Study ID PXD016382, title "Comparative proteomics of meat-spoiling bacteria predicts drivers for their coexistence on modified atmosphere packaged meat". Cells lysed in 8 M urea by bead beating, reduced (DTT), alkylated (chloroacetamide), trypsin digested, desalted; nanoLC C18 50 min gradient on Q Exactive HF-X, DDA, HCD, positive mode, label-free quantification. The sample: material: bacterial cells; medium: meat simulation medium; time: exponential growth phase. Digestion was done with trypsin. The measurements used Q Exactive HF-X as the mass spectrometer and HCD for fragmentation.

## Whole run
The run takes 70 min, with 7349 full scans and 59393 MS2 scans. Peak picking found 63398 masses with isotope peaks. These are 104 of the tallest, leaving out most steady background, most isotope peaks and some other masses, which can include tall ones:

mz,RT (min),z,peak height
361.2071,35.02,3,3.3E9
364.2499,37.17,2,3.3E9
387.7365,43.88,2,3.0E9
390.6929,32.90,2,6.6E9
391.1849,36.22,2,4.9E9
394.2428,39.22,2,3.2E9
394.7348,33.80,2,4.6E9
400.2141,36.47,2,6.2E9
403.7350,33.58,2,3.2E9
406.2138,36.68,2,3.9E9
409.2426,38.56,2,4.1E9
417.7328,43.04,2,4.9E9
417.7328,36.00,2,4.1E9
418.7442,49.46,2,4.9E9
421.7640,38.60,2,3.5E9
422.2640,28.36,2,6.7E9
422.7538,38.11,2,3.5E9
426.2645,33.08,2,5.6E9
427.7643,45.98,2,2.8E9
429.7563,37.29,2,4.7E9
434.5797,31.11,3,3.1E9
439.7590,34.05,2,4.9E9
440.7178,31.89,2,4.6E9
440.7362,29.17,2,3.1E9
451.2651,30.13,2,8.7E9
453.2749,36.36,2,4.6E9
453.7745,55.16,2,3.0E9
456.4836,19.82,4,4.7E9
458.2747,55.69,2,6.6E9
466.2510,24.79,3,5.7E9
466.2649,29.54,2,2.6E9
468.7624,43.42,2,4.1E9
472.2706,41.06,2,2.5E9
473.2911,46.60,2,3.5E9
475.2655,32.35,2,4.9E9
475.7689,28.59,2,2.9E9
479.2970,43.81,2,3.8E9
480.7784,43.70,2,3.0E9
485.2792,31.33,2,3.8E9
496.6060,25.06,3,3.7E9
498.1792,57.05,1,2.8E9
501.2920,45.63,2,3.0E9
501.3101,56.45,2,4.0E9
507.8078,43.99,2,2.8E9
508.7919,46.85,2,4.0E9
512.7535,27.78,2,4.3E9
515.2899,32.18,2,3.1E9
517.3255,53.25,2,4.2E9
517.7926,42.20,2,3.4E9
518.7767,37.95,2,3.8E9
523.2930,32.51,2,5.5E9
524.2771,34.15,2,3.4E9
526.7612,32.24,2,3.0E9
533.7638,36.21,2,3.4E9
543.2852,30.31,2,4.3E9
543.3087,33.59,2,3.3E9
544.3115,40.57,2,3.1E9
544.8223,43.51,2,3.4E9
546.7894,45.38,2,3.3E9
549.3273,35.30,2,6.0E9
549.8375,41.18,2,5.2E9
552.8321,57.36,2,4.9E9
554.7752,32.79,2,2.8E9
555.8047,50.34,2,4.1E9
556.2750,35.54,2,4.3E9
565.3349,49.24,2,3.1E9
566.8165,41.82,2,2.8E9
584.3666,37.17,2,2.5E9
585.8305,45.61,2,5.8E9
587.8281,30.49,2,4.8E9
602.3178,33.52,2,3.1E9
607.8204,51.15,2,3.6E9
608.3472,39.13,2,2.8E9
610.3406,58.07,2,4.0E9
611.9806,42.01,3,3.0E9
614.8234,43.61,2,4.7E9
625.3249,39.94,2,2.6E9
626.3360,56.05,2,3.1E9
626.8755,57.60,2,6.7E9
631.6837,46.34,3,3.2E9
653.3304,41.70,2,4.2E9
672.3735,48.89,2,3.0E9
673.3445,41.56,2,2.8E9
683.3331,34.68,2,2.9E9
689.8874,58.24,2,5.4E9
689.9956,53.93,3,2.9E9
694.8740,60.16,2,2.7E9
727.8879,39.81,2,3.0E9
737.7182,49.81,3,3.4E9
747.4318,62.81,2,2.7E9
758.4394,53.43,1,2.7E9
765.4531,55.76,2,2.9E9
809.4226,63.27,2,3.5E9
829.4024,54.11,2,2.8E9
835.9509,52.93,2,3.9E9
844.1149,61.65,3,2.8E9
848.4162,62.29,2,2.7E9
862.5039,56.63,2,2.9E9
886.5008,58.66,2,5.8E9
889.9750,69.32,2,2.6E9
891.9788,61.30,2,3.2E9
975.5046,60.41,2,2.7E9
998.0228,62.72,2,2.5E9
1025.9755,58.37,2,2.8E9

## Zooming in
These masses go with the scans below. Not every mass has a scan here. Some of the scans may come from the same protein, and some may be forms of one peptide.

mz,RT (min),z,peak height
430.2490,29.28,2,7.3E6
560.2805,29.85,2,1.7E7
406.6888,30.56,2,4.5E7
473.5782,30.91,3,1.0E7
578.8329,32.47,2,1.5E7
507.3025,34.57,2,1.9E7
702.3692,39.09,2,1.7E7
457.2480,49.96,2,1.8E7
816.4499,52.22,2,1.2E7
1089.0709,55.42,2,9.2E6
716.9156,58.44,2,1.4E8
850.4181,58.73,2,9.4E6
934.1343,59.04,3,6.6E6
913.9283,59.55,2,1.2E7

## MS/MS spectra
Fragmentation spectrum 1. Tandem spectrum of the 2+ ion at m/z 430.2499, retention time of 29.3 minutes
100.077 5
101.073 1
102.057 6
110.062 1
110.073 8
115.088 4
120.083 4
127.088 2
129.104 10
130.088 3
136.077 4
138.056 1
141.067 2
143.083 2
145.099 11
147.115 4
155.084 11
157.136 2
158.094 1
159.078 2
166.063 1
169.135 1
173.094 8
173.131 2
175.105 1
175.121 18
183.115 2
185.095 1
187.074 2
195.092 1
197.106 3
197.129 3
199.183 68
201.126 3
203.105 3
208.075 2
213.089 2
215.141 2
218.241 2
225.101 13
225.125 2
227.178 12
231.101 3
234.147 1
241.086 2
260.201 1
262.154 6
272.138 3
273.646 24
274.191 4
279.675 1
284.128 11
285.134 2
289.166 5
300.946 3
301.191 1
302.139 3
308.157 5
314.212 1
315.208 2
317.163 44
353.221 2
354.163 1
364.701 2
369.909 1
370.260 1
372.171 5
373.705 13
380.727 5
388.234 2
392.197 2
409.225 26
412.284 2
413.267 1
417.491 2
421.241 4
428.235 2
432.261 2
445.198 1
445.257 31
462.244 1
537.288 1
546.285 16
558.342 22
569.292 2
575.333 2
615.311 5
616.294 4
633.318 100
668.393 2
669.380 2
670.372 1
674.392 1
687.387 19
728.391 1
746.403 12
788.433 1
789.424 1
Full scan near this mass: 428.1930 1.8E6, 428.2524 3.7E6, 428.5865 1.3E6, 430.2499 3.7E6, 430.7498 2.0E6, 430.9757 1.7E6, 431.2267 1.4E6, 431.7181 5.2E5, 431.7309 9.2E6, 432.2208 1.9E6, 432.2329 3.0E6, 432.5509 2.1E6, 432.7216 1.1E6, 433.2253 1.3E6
Fragment annotation: {"y1 +R": 175.121, "y2 +S": 262.154, "y3 +F": 409.225, "y4 +H": 546.285, "y4^2": 273.646, "y5 +S": 633.318, "y5^2": 317.163, "y6 +I": 746.403, "y6^2": 373.705, "b2 +LI": 227.178, "b3 +S": 314.212, "y1-17": 158.094, "y3-17": 392.197, "y5-18": 615.311, "y5-17": 616.294, "y5-18^2": 308.157, "y6-18": 728.391, "y6-18^2": 364.701, "a2": 199.183, "prec-18^2": 421.241, "internal-IS-28": 173.131, "internal-IS-18": 183.115, "internal-SH-28": 197.106, "internal-IS": 201.126, "internal-SH": 225.101, "internal-SHF-18": 354.163, "internal-SHF": 372.171, "immonium H": 110.073, "immonium F": 120.083}
Peptide: LISHFSR
Conf.: almost certain
Also possible: none
From: GntR family transcriptional regulator (C122C_1406, A0A9Q3XSM2)
Probably mixed in: ADVIM(ox)PAK (2+), giving y1 147.115, b2 187.074, y3 315.208, y4 462.244, y5 575.333, y7 789.424

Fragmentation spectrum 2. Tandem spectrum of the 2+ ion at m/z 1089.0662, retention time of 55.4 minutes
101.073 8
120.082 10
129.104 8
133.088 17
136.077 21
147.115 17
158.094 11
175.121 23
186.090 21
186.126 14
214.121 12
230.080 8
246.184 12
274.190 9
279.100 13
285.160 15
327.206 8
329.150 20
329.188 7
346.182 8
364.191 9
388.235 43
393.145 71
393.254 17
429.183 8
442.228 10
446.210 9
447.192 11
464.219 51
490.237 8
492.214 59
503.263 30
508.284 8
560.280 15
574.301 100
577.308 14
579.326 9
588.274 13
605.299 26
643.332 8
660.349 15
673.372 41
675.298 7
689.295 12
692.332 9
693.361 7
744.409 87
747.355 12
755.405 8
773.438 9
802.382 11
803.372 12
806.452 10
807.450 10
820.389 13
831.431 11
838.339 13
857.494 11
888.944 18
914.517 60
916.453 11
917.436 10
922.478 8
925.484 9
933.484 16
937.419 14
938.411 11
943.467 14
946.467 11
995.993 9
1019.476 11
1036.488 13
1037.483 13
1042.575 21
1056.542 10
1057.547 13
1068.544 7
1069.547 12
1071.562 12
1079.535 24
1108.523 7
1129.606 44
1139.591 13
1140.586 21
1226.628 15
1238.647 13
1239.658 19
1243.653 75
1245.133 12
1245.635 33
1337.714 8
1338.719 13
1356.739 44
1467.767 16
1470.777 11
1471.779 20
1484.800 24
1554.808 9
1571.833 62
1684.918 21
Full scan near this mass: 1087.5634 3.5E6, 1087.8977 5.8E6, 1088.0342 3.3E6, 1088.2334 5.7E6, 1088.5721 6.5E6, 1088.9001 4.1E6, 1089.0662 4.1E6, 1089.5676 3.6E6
Fragment annotation: {"y1 +R": 175.121, "y2 +V": 274.190, "y3 +N": 388.235, "y4 +D": 503.263, "y5 +A": 574.301, "y6 +V": 673.372, "y7 +A": 744.409, "y8 +I": 857.494, "y9 +G": 914.517, "y10 +Q": 1042.575, "y11 +S": 1129.606, "y12 +N": 1243.653, "y13 +L": 1356.739, "y14 +Q": 1484.800, "y15 +S": 1571.833, "y16 +L": 1684.918, "b2 +YD": 279.100, "b3 +N": 393.145, "b4 +V": 492.214, "b5 +L": 605.299, "b6 +S": 692.332, "b7 +Q": 820.389, "b8 +L": 933.484, "y1-17": 158.094, "y12-17": 1226.628, "y13-18": 1338.719, "y14-17": 1467.767, "y15-17": 1554.808, "b5-17": 588.274, "b7-18": 802.382, "b7-17": 803.372, "b8-17": 916.453, "a4": 464.219, "a5": 577.308, "internal-QG": 186.090, "internal-NV-28": 186.126, "internal-NV": 214.121, "internal-DN": 230.080, "internal-NVL": 327.206, "internal-DNV": 329.150, "internal-LSQ": 329.188, "immonium Q": 101.073, "immonium Y": 136.077}
Peptide: YDNVLSQLNSQGIAVADNVR isolated at M+1
Conf.: almost certain
Also possible: none
From: UDP-N-acetylglucosamine--N-acetylmuramyl-(pentapeptide) pyrophosphoryl-undecaprenol N-acetylglucosamine transferase (murG, A0A9Q3SWR2)

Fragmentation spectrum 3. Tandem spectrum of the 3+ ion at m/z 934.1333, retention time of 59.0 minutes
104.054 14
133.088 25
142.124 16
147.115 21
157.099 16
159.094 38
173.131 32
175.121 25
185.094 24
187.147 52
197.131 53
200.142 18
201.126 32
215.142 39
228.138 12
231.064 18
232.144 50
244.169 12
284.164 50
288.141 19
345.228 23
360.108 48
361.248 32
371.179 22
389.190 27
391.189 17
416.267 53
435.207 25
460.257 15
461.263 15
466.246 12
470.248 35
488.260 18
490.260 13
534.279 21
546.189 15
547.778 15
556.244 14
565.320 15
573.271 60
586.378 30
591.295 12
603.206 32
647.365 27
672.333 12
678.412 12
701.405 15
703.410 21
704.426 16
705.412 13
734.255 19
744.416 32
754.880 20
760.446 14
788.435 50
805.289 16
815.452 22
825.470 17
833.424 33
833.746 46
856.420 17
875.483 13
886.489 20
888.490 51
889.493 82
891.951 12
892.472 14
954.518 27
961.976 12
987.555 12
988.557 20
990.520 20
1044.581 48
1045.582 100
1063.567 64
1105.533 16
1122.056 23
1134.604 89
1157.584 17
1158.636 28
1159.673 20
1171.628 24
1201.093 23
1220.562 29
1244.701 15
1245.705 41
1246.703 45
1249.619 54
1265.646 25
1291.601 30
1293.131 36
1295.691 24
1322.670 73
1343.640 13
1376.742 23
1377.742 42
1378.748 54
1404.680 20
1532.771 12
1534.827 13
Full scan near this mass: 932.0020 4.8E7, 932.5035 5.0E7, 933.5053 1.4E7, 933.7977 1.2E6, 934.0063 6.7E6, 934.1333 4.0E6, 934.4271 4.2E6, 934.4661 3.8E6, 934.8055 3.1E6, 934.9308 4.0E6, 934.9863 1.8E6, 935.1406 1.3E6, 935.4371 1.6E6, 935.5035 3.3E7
Fragment annotation: {"y1 +R": 175.121, "y3 +ME": 435.207, "y4 +V": 534.279, "y5 +L": 647.365, "y6 +I": 760.446, "y7 +D": 875.483, "y8 +D": 990.520, "y9 +D": 1105.533, "y10 +D": 1220.562, "y11 +A": 1291.601, "y12 +L": 1404.680, "y13 +Q": 1532.771, "y15^2 +HL": 891.951, "y19^2": 1122.056, "y20^2 +A": 1157.584, "y21^2 +S": 1201.093, "y22^2 +P": 1249.619, "y23^2 +S": 1293.131, "y24^2 +T": 1343.640, "b2 +IT": 215.142, "b2-18": 197.131, "b3-18": 284.164, "a2": 187.147, "immonium M": 104.054}
Peptide: ITSPSASEIMHLQLADDDDILVMER isolated at M+1
Conf.: almost certain
Also possible: none
From: GntR family transcriptional regulator (C122C_1406, A0A9Q3XSM2)

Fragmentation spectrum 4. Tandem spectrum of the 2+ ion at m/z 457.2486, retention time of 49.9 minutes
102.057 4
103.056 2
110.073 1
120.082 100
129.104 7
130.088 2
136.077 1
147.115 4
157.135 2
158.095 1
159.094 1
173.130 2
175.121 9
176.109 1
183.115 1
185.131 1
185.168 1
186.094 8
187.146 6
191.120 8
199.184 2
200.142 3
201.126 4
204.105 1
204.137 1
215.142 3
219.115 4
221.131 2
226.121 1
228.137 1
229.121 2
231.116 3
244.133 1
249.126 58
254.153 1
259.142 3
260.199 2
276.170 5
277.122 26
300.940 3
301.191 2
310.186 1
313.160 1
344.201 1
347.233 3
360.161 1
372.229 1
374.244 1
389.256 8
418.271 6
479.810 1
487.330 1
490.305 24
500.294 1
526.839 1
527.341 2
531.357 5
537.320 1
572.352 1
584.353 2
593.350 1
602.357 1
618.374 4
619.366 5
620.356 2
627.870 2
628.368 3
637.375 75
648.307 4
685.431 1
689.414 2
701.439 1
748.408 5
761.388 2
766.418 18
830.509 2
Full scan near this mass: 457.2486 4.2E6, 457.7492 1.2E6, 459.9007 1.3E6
Fragment annotation: {"y1 +R": 175.121, "y2 +T": 276.170, "y3 +L": 389.256, "y4 +T": 490.305, "y5 +F": 637.375, "y6 +E": 766.418, "b2 +FE": 277.122, "y1-17": 158.095, "y2-17": 259.142, "y3-17": 372.229, "y5-18": 619.366, "y5-18^2": 310.186, "y6-18": 748.408, "a2": 249.126, "internal-TL-28": 187.146, "internal-TL": 215.142, "immonium E": 102.057, "immonium F": 120.082}
Peptide: FEFTLTR
Conf.: almost certain
Also possible: none
From: GntR family transcriptional regulator (C122C_1406, A0A9Q3XSM2)

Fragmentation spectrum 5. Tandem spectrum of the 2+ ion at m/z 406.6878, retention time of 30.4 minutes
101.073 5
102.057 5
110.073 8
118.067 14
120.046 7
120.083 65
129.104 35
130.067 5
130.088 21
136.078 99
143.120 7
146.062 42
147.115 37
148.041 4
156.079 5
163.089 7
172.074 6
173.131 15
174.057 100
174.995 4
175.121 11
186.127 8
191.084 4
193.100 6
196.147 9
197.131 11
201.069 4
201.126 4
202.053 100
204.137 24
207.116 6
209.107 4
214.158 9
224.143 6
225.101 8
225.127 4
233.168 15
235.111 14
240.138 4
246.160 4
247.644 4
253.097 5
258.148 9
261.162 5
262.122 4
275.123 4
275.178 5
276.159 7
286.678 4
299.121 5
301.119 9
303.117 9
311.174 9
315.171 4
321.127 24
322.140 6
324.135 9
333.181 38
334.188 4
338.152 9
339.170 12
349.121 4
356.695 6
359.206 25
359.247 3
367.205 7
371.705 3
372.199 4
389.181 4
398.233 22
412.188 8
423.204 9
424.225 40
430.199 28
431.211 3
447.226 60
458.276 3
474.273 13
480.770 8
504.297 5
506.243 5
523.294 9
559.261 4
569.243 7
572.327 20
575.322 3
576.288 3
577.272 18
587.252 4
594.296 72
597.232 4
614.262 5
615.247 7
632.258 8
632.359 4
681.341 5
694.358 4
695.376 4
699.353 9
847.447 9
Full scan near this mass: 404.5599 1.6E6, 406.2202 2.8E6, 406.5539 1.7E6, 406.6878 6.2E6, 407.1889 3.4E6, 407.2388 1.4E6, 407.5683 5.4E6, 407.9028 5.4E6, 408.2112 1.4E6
Fragment annotation: -
Peptide: unidentified

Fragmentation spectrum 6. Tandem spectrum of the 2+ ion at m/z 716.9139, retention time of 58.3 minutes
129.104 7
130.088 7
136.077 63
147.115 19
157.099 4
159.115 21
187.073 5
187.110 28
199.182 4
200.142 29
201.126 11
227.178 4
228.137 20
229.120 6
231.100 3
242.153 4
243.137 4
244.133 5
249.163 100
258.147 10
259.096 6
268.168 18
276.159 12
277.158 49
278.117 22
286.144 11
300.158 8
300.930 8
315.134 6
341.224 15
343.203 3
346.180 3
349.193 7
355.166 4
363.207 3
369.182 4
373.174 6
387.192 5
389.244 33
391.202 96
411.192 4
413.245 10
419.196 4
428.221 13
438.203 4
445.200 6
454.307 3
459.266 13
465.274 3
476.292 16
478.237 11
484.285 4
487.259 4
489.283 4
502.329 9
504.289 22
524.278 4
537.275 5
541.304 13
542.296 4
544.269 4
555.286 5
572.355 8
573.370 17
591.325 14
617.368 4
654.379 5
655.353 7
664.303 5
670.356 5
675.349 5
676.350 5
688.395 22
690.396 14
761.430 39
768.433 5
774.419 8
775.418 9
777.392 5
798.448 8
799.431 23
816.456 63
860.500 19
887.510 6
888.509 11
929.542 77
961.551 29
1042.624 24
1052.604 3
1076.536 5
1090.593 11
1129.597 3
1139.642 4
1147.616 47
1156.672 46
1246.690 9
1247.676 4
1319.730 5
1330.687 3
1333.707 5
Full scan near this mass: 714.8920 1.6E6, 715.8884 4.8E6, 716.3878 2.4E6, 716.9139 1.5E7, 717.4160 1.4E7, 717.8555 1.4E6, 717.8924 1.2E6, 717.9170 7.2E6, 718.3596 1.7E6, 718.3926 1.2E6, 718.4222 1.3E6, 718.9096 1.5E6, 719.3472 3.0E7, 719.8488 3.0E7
Fragment annotation: {"y1 +K": 147.115, "y2 +E": 276.159, "y3 +L": 389.244, "y4 +I": 502.329, "y5 +A": 573.370, "y6 +D": 688.395, "y7 +Q": 816.456, "y8 +I": 929.542, "y8^2": 465.274, "y9 +L": 1042.624, "y10 +N": 1156.672, "y11 +Y": 1319.730, "b2 +LY": 277.158, "b3 +N": 391.202, "b4 +L": 504.289, "b5 +I": 617.368, "y1-18": 129.104, "y1-17": 130.088, "y2-18": 258.147, "y7-18": 798.448, "y7-17": 799.431, "b4-17": 487.259, "a2": 249.163, "a3": 363.207, "a4": 476.292, "internal-DA": 187.073, "internal-LI-28": 199.182, "internal-NL-28": 200.142, "internal-LI": 227.178, "internal-NL": 228.137, "internal-IQ": 242.153, "internal-LE": 243.137, "internal-YN": 278.117, "internal-DAI": 300.158, "internal-QDA": 315.134, "internal-NLI": 341.224, "internal-DAIL": 413.245, "internal-IQDA": 428.221, "immonium Y": 136.077}
Peptide: LYNLIQDAILEK
Conf.: almost certain
Also possible: none
From: UDP-N-acetylglucosamine--N-acetylmuramyl-(pentapeptide) pyrophosphoryl-undecaprenol N-acetylglucosamine transferase (murG, A0A9Q3SWR2)
Probably mixed in: DITDVIVADVGASR (2+), giving b2 229.120, b4 445.200, y5 489.283, b5 544.269, y7 675.349, y8 774.419, y9 887.510

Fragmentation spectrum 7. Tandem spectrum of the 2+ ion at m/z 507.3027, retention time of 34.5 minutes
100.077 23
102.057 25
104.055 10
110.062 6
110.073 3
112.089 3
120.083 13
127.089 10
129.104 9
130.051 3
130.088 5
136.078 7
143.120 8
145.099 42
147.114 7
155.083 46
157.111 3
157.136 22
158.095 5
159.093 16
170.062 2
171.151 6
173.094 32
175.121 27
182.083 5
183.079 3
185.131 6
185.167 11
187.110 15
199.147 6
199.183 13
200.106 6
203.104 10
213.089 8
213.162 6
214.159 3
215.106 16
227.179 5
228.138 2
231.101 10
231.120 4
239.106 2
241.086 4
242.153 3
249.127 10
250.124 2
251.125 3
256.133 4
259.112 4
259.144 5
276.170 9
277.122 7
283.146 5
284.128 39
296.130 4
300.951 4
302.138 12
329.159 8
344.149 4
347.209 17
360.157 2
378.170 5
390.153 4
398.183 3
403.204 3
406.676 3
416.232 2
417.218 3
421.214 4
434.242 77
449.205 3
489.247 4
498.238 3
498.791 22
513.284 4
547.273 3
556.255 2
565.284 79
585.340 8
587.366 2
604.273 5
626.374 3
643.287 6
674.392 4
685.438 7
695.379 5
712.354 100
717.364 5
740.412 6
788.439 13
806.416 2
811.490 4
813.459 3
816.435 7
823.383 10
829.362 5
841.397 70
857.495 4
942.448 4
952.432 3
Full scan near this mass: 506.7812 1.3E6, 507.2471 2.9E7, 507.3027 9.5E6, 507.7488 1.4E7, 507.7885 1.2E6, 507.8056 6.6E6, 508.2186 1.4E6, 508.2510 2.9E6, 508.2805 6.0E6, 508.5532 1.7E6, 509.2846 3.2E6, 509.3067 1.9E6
Fragment annotation: {"y1 +R": 175.121, "y6": 685.438, "y8 +GD": 857.495, "b3 +RGD": 329.159, "b5 +AI": 513.284, "b6 +L": 626.374, "b7 +N": 740.412, "y1-18": 157.111, "y1-17": 158.095, "prec-17^2": 498.791, "immonium R-17": 112.089}
Peptide: RGDAILNVR
Conf.: highly likely
Also possible: none
From: GntR family transcriptional regulator (C122C_1406, A0A9Q3XSM2)

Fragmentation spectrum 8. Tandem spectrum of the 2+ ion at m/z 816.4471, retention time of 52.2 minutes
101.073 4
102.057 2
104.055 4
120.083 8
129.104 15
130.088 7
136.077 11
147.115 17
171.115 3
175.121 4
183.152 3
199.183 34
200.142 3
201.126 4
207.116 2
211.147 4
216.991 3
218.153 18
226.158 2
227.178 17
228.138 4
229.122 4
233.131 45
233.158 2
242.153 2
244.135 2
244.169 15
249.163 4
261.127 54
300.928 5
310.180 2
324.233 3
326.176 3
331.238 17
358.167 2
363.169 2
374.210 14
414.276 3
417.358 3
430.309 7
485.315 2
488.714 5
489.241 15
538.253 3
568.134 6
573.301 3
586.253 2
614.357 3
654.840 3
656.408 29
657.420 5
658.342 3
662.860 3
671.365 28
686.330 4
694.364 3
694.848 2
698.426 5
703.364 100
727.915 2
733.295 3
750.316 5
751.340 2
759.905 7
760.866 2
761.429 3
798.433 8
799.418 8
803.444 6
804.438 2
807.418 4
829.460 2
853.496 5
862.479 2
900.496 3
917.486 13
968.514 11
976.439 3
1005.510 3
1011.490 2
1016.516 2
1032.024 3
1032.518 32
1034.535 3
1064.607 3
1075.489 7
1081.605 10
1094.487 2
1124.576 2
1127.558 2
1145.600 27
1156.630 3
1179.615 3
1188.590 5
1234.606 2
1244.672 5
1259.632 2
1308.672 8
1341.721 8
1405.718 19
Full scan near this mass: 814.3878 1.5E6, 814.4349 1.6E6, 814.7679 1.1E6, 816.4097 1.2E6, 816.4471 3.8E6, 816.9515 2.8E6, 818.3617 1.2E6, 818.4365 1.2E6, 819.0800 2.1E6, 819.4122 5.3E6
Fragment annotation: {"y1 +K": 147.115, "y2 +A": 218.153, "y3 +L": 331.238, "y4 +V": 430.309, "y6 +PE": 656.408, "y7 +M(ox)": 803.444, "y8 +N": 917.486, "y9 +D": 1032.518, "y10 +I": 1145.600, "y10^2": 573.301, "y11 +Y": 1308.672, "y11^2": 654.840, "y12 +P": 1405.718, "y12^2": 703.364, "y13^2 +L": 759.905, "b2 +IL": 227.178, "b3 +P": 324.233, "b7": 829.460, "y1-18": 129.104, "y1-17": 130.088, "y2-18": 200.142, "y2-17": 201.126, "y9-64": 968.514, "y10-64": 1081.605, "y11-64": 1244.672, "y12-64": 1341.721, "y12-64^2": 671.365, "y12-18^2": 694.364, "y12-17^2": 694.848, "a2": 199.183, "internal-LP-28": 183.152, "internal-LP": 211.147, "internal-ID": 229.122, "internal-PY-28": 233.131, "internal-PY": 261.127, "internal-PEV": 326.176, "internal-LPY": 374.210, "internal-PYID": 489.241, "immonium E": 102.057, "immonium M": 104.055, "immonium Y": 136.077}
Peptide: ILPYIDNM(ox)PEVLAK
Conf.: almost certain
Also possible: none
From: UDP-N-acetylglucosamine--N-acetylmuramyl-(pentapeptide) pyrophosphoryl-undecaprenol N-acetylglucosamine transferase (murG, A0A9Q3SWR2)

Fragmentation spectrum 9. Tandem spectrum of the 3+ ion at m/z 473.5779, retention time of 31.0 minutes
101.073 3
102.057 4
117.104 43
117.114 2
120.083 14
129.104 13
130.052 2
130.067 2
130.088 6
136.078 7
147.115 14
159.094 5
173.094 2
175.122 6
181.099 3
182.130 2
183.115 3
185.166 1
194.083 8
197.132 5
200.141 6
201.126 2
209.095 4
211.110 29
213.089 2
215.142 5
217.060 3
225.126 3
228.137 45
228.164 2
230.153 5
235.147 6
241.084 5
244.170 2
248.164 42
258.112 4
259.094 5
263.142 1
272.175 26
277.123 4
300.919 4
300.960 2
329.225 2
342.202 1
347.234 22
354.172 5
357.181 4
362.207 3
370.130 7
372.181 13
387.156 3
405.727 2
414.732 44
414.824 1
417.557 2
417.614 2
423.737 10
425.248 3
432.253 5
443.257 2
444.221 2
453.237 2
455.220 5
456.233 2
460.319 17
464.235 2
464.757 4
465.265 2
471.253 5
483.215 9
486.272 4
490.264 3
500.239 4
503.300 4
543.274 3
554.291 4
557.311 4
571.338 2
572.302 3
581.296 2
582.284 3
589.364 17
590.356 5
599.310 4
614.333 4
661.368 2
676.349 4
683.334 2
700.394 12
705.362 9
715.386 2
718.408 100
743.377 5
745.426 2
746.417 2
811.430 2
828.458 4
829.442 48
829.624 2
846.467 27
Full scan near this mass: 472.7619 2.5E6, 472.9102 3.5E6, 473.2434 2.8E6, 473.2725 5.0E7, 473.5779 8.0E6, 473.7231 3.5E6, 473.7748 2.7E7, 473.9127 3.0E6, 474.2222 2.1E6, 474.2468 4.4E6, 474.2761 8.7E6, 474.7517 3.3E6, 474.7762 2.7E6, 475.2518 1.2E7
Fragment annotation: {"y1 +K": 147.115, "y3 +SQ": 362.207, "y4 +Q": 490.264, "y5 +W": 676.349, "b4": 486.272, "b5 +A": 557.311, "b6 +G": 614.333, "b7 +E": 743.377, "y1-18": 129.104, "y1-17": 130.088, "y3-17^2": 173.094, "a7": 715.386, "immonium Q": 101.073, "immonium E": 102.057, "immonium W": 159.094}
Peptide: SRIEAGEWQSQK
Conf.: highly likely
Also possible: none
From: GntR family transcriptional regulator (C122C_1406, A0A9Q3XSM2)
Probably mixed in: VQEELVTK (2+), giving b2 228.137, y2 248.164, y3 347.234, b3 357.181, y4 460.319, y5 589.364, b5 599.310, y6 718.408, y7 846.467

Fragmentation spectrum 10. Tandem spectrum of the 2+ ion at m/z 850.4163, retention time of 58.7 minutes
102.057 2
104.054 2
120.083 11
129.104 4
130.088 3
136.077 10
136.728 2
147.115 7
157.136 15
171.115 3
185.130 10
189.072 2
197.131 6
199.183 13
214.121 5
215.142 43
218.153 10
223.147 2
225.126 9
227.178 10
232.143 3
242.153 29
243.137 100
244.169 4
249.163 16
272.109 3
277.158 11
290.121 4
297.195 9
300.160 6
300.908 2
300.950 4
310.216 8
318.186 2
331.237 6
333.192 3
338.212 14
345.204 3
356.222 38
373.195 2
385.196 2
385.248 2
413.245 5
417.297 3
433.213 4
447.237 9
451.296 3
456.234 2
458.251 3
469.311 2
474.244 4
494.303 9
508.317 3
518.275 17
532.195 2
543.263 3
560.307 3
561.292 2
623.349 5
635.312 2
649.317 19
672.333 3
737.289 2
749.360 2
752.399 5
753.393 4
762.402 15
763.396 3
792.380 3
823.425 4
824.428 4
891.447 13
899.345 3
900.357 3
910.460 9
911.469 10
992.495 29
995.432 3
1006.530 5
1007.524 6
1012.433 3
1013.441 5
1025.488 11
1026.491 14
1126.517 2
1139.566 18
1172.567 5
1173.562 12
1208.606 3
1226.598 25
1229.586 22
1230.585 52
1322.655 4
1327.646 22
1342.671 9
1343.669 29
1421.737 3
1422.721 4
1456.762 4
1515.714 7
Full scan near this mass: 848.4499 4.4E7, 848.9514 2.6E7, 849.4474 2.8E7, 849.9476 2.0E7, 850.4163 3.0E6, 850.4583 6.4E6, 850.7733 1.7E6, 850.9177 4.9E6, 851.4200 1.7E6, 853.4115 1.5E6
Fragment annotation: {"y2 +GR": 232.143, "y3 +T": 333.192, "y4 +N": 447.237, "y5 +A": 518.275, "y6 +M": 649.317, "y7 +L": 762.402, "y8 +E": 891.447, "y9 +T": 992.495, "y10 +F": 1139.566, "y11 +S": 1226.598, "y12 +T": 1327.646, "y14 +GM": 1515.714, "b2 +AL": 185.130, "b3 +G": 242.153, "b4 +M": 373.195, "b5 +T": 474.244, "y14-18^2": 749.360, "b5-18": 456.234, "b6-18": 543.263, "a2": 157.136, "internal-GMT-18": 272.109, "internal-GMT": 290.121, "immonium E": 102.057, "immonium M": 104.054, "immonium F": 120.083}
Peptide: ALGMTSFTELMANTGR
Conf.: highly likely
Also possible: none
From: GntR family transcriptional regulator (C122C_1406, A0A9Q3XSM2)
Probably mixed in: ELILGFDSAEEYIAK (2+), giving y1 147.115, y2 218.153, b2 243.137, y3 331.237, b3 356.222, b4 469.311, y4 494.303, y5 623.349, y7 823.425, y8 910.460, y9 1025.488, y10 1172.567, y11 1229.586, y12 1342.671

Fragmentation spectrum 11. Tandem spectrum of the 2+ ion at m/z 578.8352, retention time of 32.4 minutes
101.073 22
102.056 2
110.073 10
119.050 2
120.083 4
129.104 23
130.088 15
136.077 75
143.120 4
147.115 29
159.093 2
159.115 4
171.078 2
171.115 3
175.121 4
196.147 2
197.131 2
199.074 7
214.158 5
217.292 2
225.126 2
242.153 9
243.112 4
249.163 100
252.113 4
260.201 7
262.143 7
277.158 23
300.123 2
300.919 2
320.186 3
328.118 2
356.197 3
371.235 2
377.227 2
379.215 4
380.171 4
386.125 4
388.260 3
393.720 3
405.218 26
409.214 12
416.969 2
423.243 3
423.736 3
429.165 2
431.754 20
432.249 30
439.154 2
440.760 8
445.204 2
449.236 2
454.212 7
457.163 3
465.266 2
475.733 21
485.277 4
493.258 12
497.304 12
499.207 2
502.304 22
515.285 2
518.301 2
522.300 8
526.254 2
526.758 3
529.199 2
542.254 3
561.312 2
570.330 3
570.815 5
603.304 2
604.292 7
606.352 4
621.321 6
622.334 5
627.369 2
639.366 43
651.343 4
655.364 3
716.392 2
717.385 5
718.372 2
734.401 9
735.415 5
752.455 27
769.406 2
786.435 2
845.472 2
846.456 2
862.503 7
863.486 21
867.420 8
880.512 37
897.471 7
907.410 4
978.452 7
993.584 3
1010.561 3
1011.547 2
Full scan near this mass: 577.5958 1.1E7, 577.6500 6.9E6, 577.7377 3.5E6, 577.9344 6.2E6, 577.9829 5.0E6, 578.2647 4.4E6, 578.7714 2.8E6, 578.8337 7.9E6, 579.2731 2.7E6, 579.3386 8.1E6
Fragment annotation: {"y1 +K": 147.115, "y2 +I": 260.201, "y3 +Q": 388.260, "y4 +N": 502.304, "y5 +H": 639.366, "y5^2": 320.186, "y6 +I": 752.455, "y7 +Q": 880.512, "y7^2": 440.760, "y8 +I": 993.584, "y8^2": 497.304, "b2 +YI": 277.158, "b3 +Q": 405.218, "b4 +I": 518.301, "b5 +H": 655.364, "b6 +N": 769.406, "b7 +Q": 897.471, "b7^2": 449.236, "b8 +I": 1010.561, "y1-18": 129.104, "y1-17": 130.088, "y3-17": 371.235, "y4-17": 485.277, "y5-17": 622.334, "y6-17": 735.415, "y7-17": 863.486, "y7-17^2": 432.249, "a2": 249.163, "a3": 377.227, "a5": 627.369, "internal-IQ-28": 214.158, "internal-IQ": 242.153, "internal-NQ": 243.112, "internal-HN": 252.113, "internal-NQI": 356.197, "internal-QIH": 379.215, "internal-HNQ": 380.171, "internal-QIHN": 493.258, "immonium Q": 101.073, "immonium H": 110.073, "immonium Y": 136.077}
Peptide: YIQIHNQIK
Conf.: almost certain
Also possible: none
From: GntR family transcriptional regulator (C122C_1406, A0A9Q3XSM2)

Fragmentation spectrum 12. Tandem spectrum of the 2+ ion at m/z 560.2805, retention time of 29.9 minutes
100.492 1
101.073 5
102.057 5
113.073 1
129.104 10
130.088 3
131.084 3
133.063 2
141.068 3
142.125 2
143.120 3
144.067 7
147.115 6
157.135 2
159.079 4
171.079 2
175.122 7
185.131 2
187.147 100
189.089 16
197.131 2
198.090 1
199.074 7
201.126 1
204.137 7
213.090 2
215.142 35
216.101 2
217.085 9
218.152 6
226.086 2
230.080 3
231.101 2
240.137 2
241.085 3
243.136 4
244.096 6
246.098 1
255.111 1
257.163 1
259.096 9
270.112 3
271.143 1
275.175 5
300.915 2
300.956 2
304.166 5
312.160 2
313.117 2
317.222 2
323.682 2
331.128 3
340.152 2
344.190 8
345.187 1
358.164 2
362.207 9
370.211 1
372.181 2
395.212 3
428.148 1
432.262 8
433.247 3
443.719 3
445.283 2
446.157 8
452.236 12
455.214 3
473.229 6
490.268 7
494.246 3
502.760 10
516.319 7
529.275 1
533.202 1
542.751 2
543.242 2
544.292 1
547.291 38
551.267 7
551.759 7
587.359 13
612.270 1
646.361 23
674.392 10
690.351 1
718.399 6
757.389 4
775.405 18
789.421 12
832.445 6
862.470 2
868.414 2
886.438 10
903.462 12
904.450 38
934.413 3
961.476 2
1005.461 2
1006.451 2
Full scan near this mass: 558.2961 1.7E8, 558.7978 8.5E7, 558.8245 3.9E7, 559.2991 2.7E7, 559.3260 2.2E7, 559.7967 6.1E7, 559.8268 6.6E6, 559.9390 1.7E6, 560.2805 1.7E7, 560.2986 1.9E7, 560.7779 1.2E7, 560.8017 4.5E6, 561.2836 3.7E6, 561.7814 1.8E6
Fragment annotation: {"y1 +K": 147.115, "y2 +A": 218.152, "y3 +V": 317.222, "y4 +Q": 445.283, "y5 +A": 516.319, "y6 +A": 587.359, "y7 +M": 718.399, "y8 +N": 832.445, "b2 +AS": 159.079, "b5 +ENM": 533.202, "y1-18": 129.104, "y1-17": 130.088, "y2-17": 201.126, "b2-18": 141.068, "b3-18": 270.112, "a2": 131.084, "immonium Q": 101.073, "immonium E": 102.057}
Peptide: ASENMAAQVAK
Conf.: highly likely
Also possible: none
From: UDP-N-acetylglucosamine--N-acetylmuramyl-(pentapeptide) pyrophosphoryl-undecaprenol N-acetylglucosamine transferase (murG, A0A9Q3SWR2)

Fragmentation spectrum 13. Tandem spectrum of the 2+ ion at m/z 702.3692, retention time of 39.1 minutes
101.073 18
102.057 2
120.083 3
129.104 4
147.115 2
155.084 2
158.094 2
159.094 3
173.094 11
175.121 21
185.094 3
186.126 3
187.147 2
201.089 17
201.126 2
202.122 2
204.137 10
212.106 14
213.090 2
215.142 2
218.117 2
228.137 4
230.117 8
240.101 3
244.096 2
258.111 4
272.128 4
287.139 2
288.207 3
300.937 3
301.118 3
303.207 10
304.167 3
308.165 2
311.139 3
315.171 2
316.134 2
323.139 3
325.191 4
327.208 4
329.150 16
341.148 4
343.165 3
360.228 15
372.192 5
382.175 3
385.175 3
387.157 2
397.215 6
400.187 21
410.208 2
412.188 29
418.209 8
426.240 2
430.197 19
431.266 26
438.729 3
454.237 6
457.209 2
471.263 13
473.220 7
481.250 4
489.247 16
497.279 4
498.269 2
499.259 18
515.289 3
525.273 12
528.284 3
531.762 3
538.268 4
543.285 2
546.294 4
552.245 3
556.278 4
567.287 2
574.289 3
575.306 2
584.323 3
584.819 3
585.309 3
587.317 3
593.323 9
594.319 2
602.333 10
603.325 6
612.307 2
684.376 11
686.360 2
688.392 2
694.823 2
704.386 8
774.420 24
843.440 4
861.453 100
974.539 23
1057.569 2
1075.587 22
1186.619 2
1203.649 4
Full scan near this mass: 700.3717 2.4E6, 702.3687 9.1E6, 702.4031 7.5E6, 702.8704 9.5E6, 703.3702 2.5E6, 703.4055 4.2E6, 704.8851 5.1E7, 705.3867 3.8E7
Fragment annotation: {"y1 +R": 175.121, "y2 +E": 304.167, "y3 +N": 418.209, "y4 +A": 489.247, "y5 +L": 602.333, "y7 +AT": 774.420, "y8 +S": 861.453, "y9 +I": 974.539, "y10 +T": 1075.587, "y11 +Q": 1203.649, "b2 +AE": 201.089, "b3 +Q": 329.150, "b4 +T": 430.197, "b5 +I": 543.285, "y1-17": 158.094, "y2-17": 287.139, "y5-18": 584.323, "y5-17": 585.309, "y6-17": 686.360, "y8-18": 843.440, "y10-18": 1057.569, "y11-17": 1186.619, "y11-18^2": 593.323, "b3-18": 311.139, "b4-18": 412.188, "b5-18": 525.273, "b6-18": 612.307, "a2": 173.094, "a5": 515.289, "internal-TI-28": 187.147, "internal-IS": 201.126, "internal-QT-28": 202.122, "internal-QT-18": 212.106, "internal-TI": 215.142, "internal-QT": 230.117, "internal-EQ-18": 240.101, "internal-NE": 244.096, "internal-EQ": 258.111, "immonium Q": 101.073, "immonium E": 102.057}
Peptide: AEQTISATLANER
Conf.: almost certain
Also possible: none
From: GntR family transcriptional regulator (C122C_1406, A0A9Q3XSM2)

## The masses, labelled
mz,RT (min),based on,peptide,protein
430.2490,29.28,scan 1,LISHFSR,GntR family transcriptional regulator (A0A9Q3XSM2)
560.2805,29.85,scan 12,ASENMAAQVAK,murG
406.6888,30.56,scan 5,unknown,-
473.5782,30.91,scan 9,SRIEAGEWQSQK,GntR family transcriptional regulator (A0A9Q3XSM2)
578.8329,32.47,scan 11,YIQIHNQIK,GntR family transcriptional regulator (A0A9Q3XSM2)
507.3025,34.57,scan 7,RGDAILNVR,GntR family transcriptional regulator (A0A9Q3XSM2)
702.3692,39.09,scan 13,AEQTISATLANER,GntR family transcriptional regulator (A0A9Q3XSM2)
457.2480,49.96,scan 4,FEFTLTR,GntR family transcriptional regulator (A0A9Q3XSM2)
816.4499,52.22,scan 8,ILPYIDNM(ox)PEVLAK,murG
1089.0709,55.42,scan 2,YDNVLSQLNSQGIAVADNVR isolated at M+1,murG
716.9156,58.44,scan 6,LYNLIQDAILEK,murG
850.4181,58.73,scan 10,ALGMTSFTELMANTGR,GntR family transcriptional regulator (A0A9Q3XSM2)
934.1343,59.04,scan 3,ITSPSASEIMHLQLADDDDILVMER isolated at M+1,GntR family transcriptional regulator (A0A9Q3XSM2)
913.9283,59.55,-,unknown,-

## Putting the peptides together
- Scans 1, 3, 4, 7, 9, 10, 11 and 13: 8 peptides of GntR family transcriptional regulator (C122C_1406, A0A9Q3XSM2). These scans cover residues 9-29, 80-95, 106-130, 150-156, 177-189, 198-206 and 229-235 of its 235 residues.
- Scans 2, 6, 8 and 12: 4 peptides of UDP-N-acetylglucosamine--N-acetylmuramyl-(pentapeptide) pyrophosphoryl-undecaprenol N-acetylglucosamine transferase (murG, A0A9Q3SWR2). These scans cover residues 228-261, 336-346 and 356-367 of its 369 residues.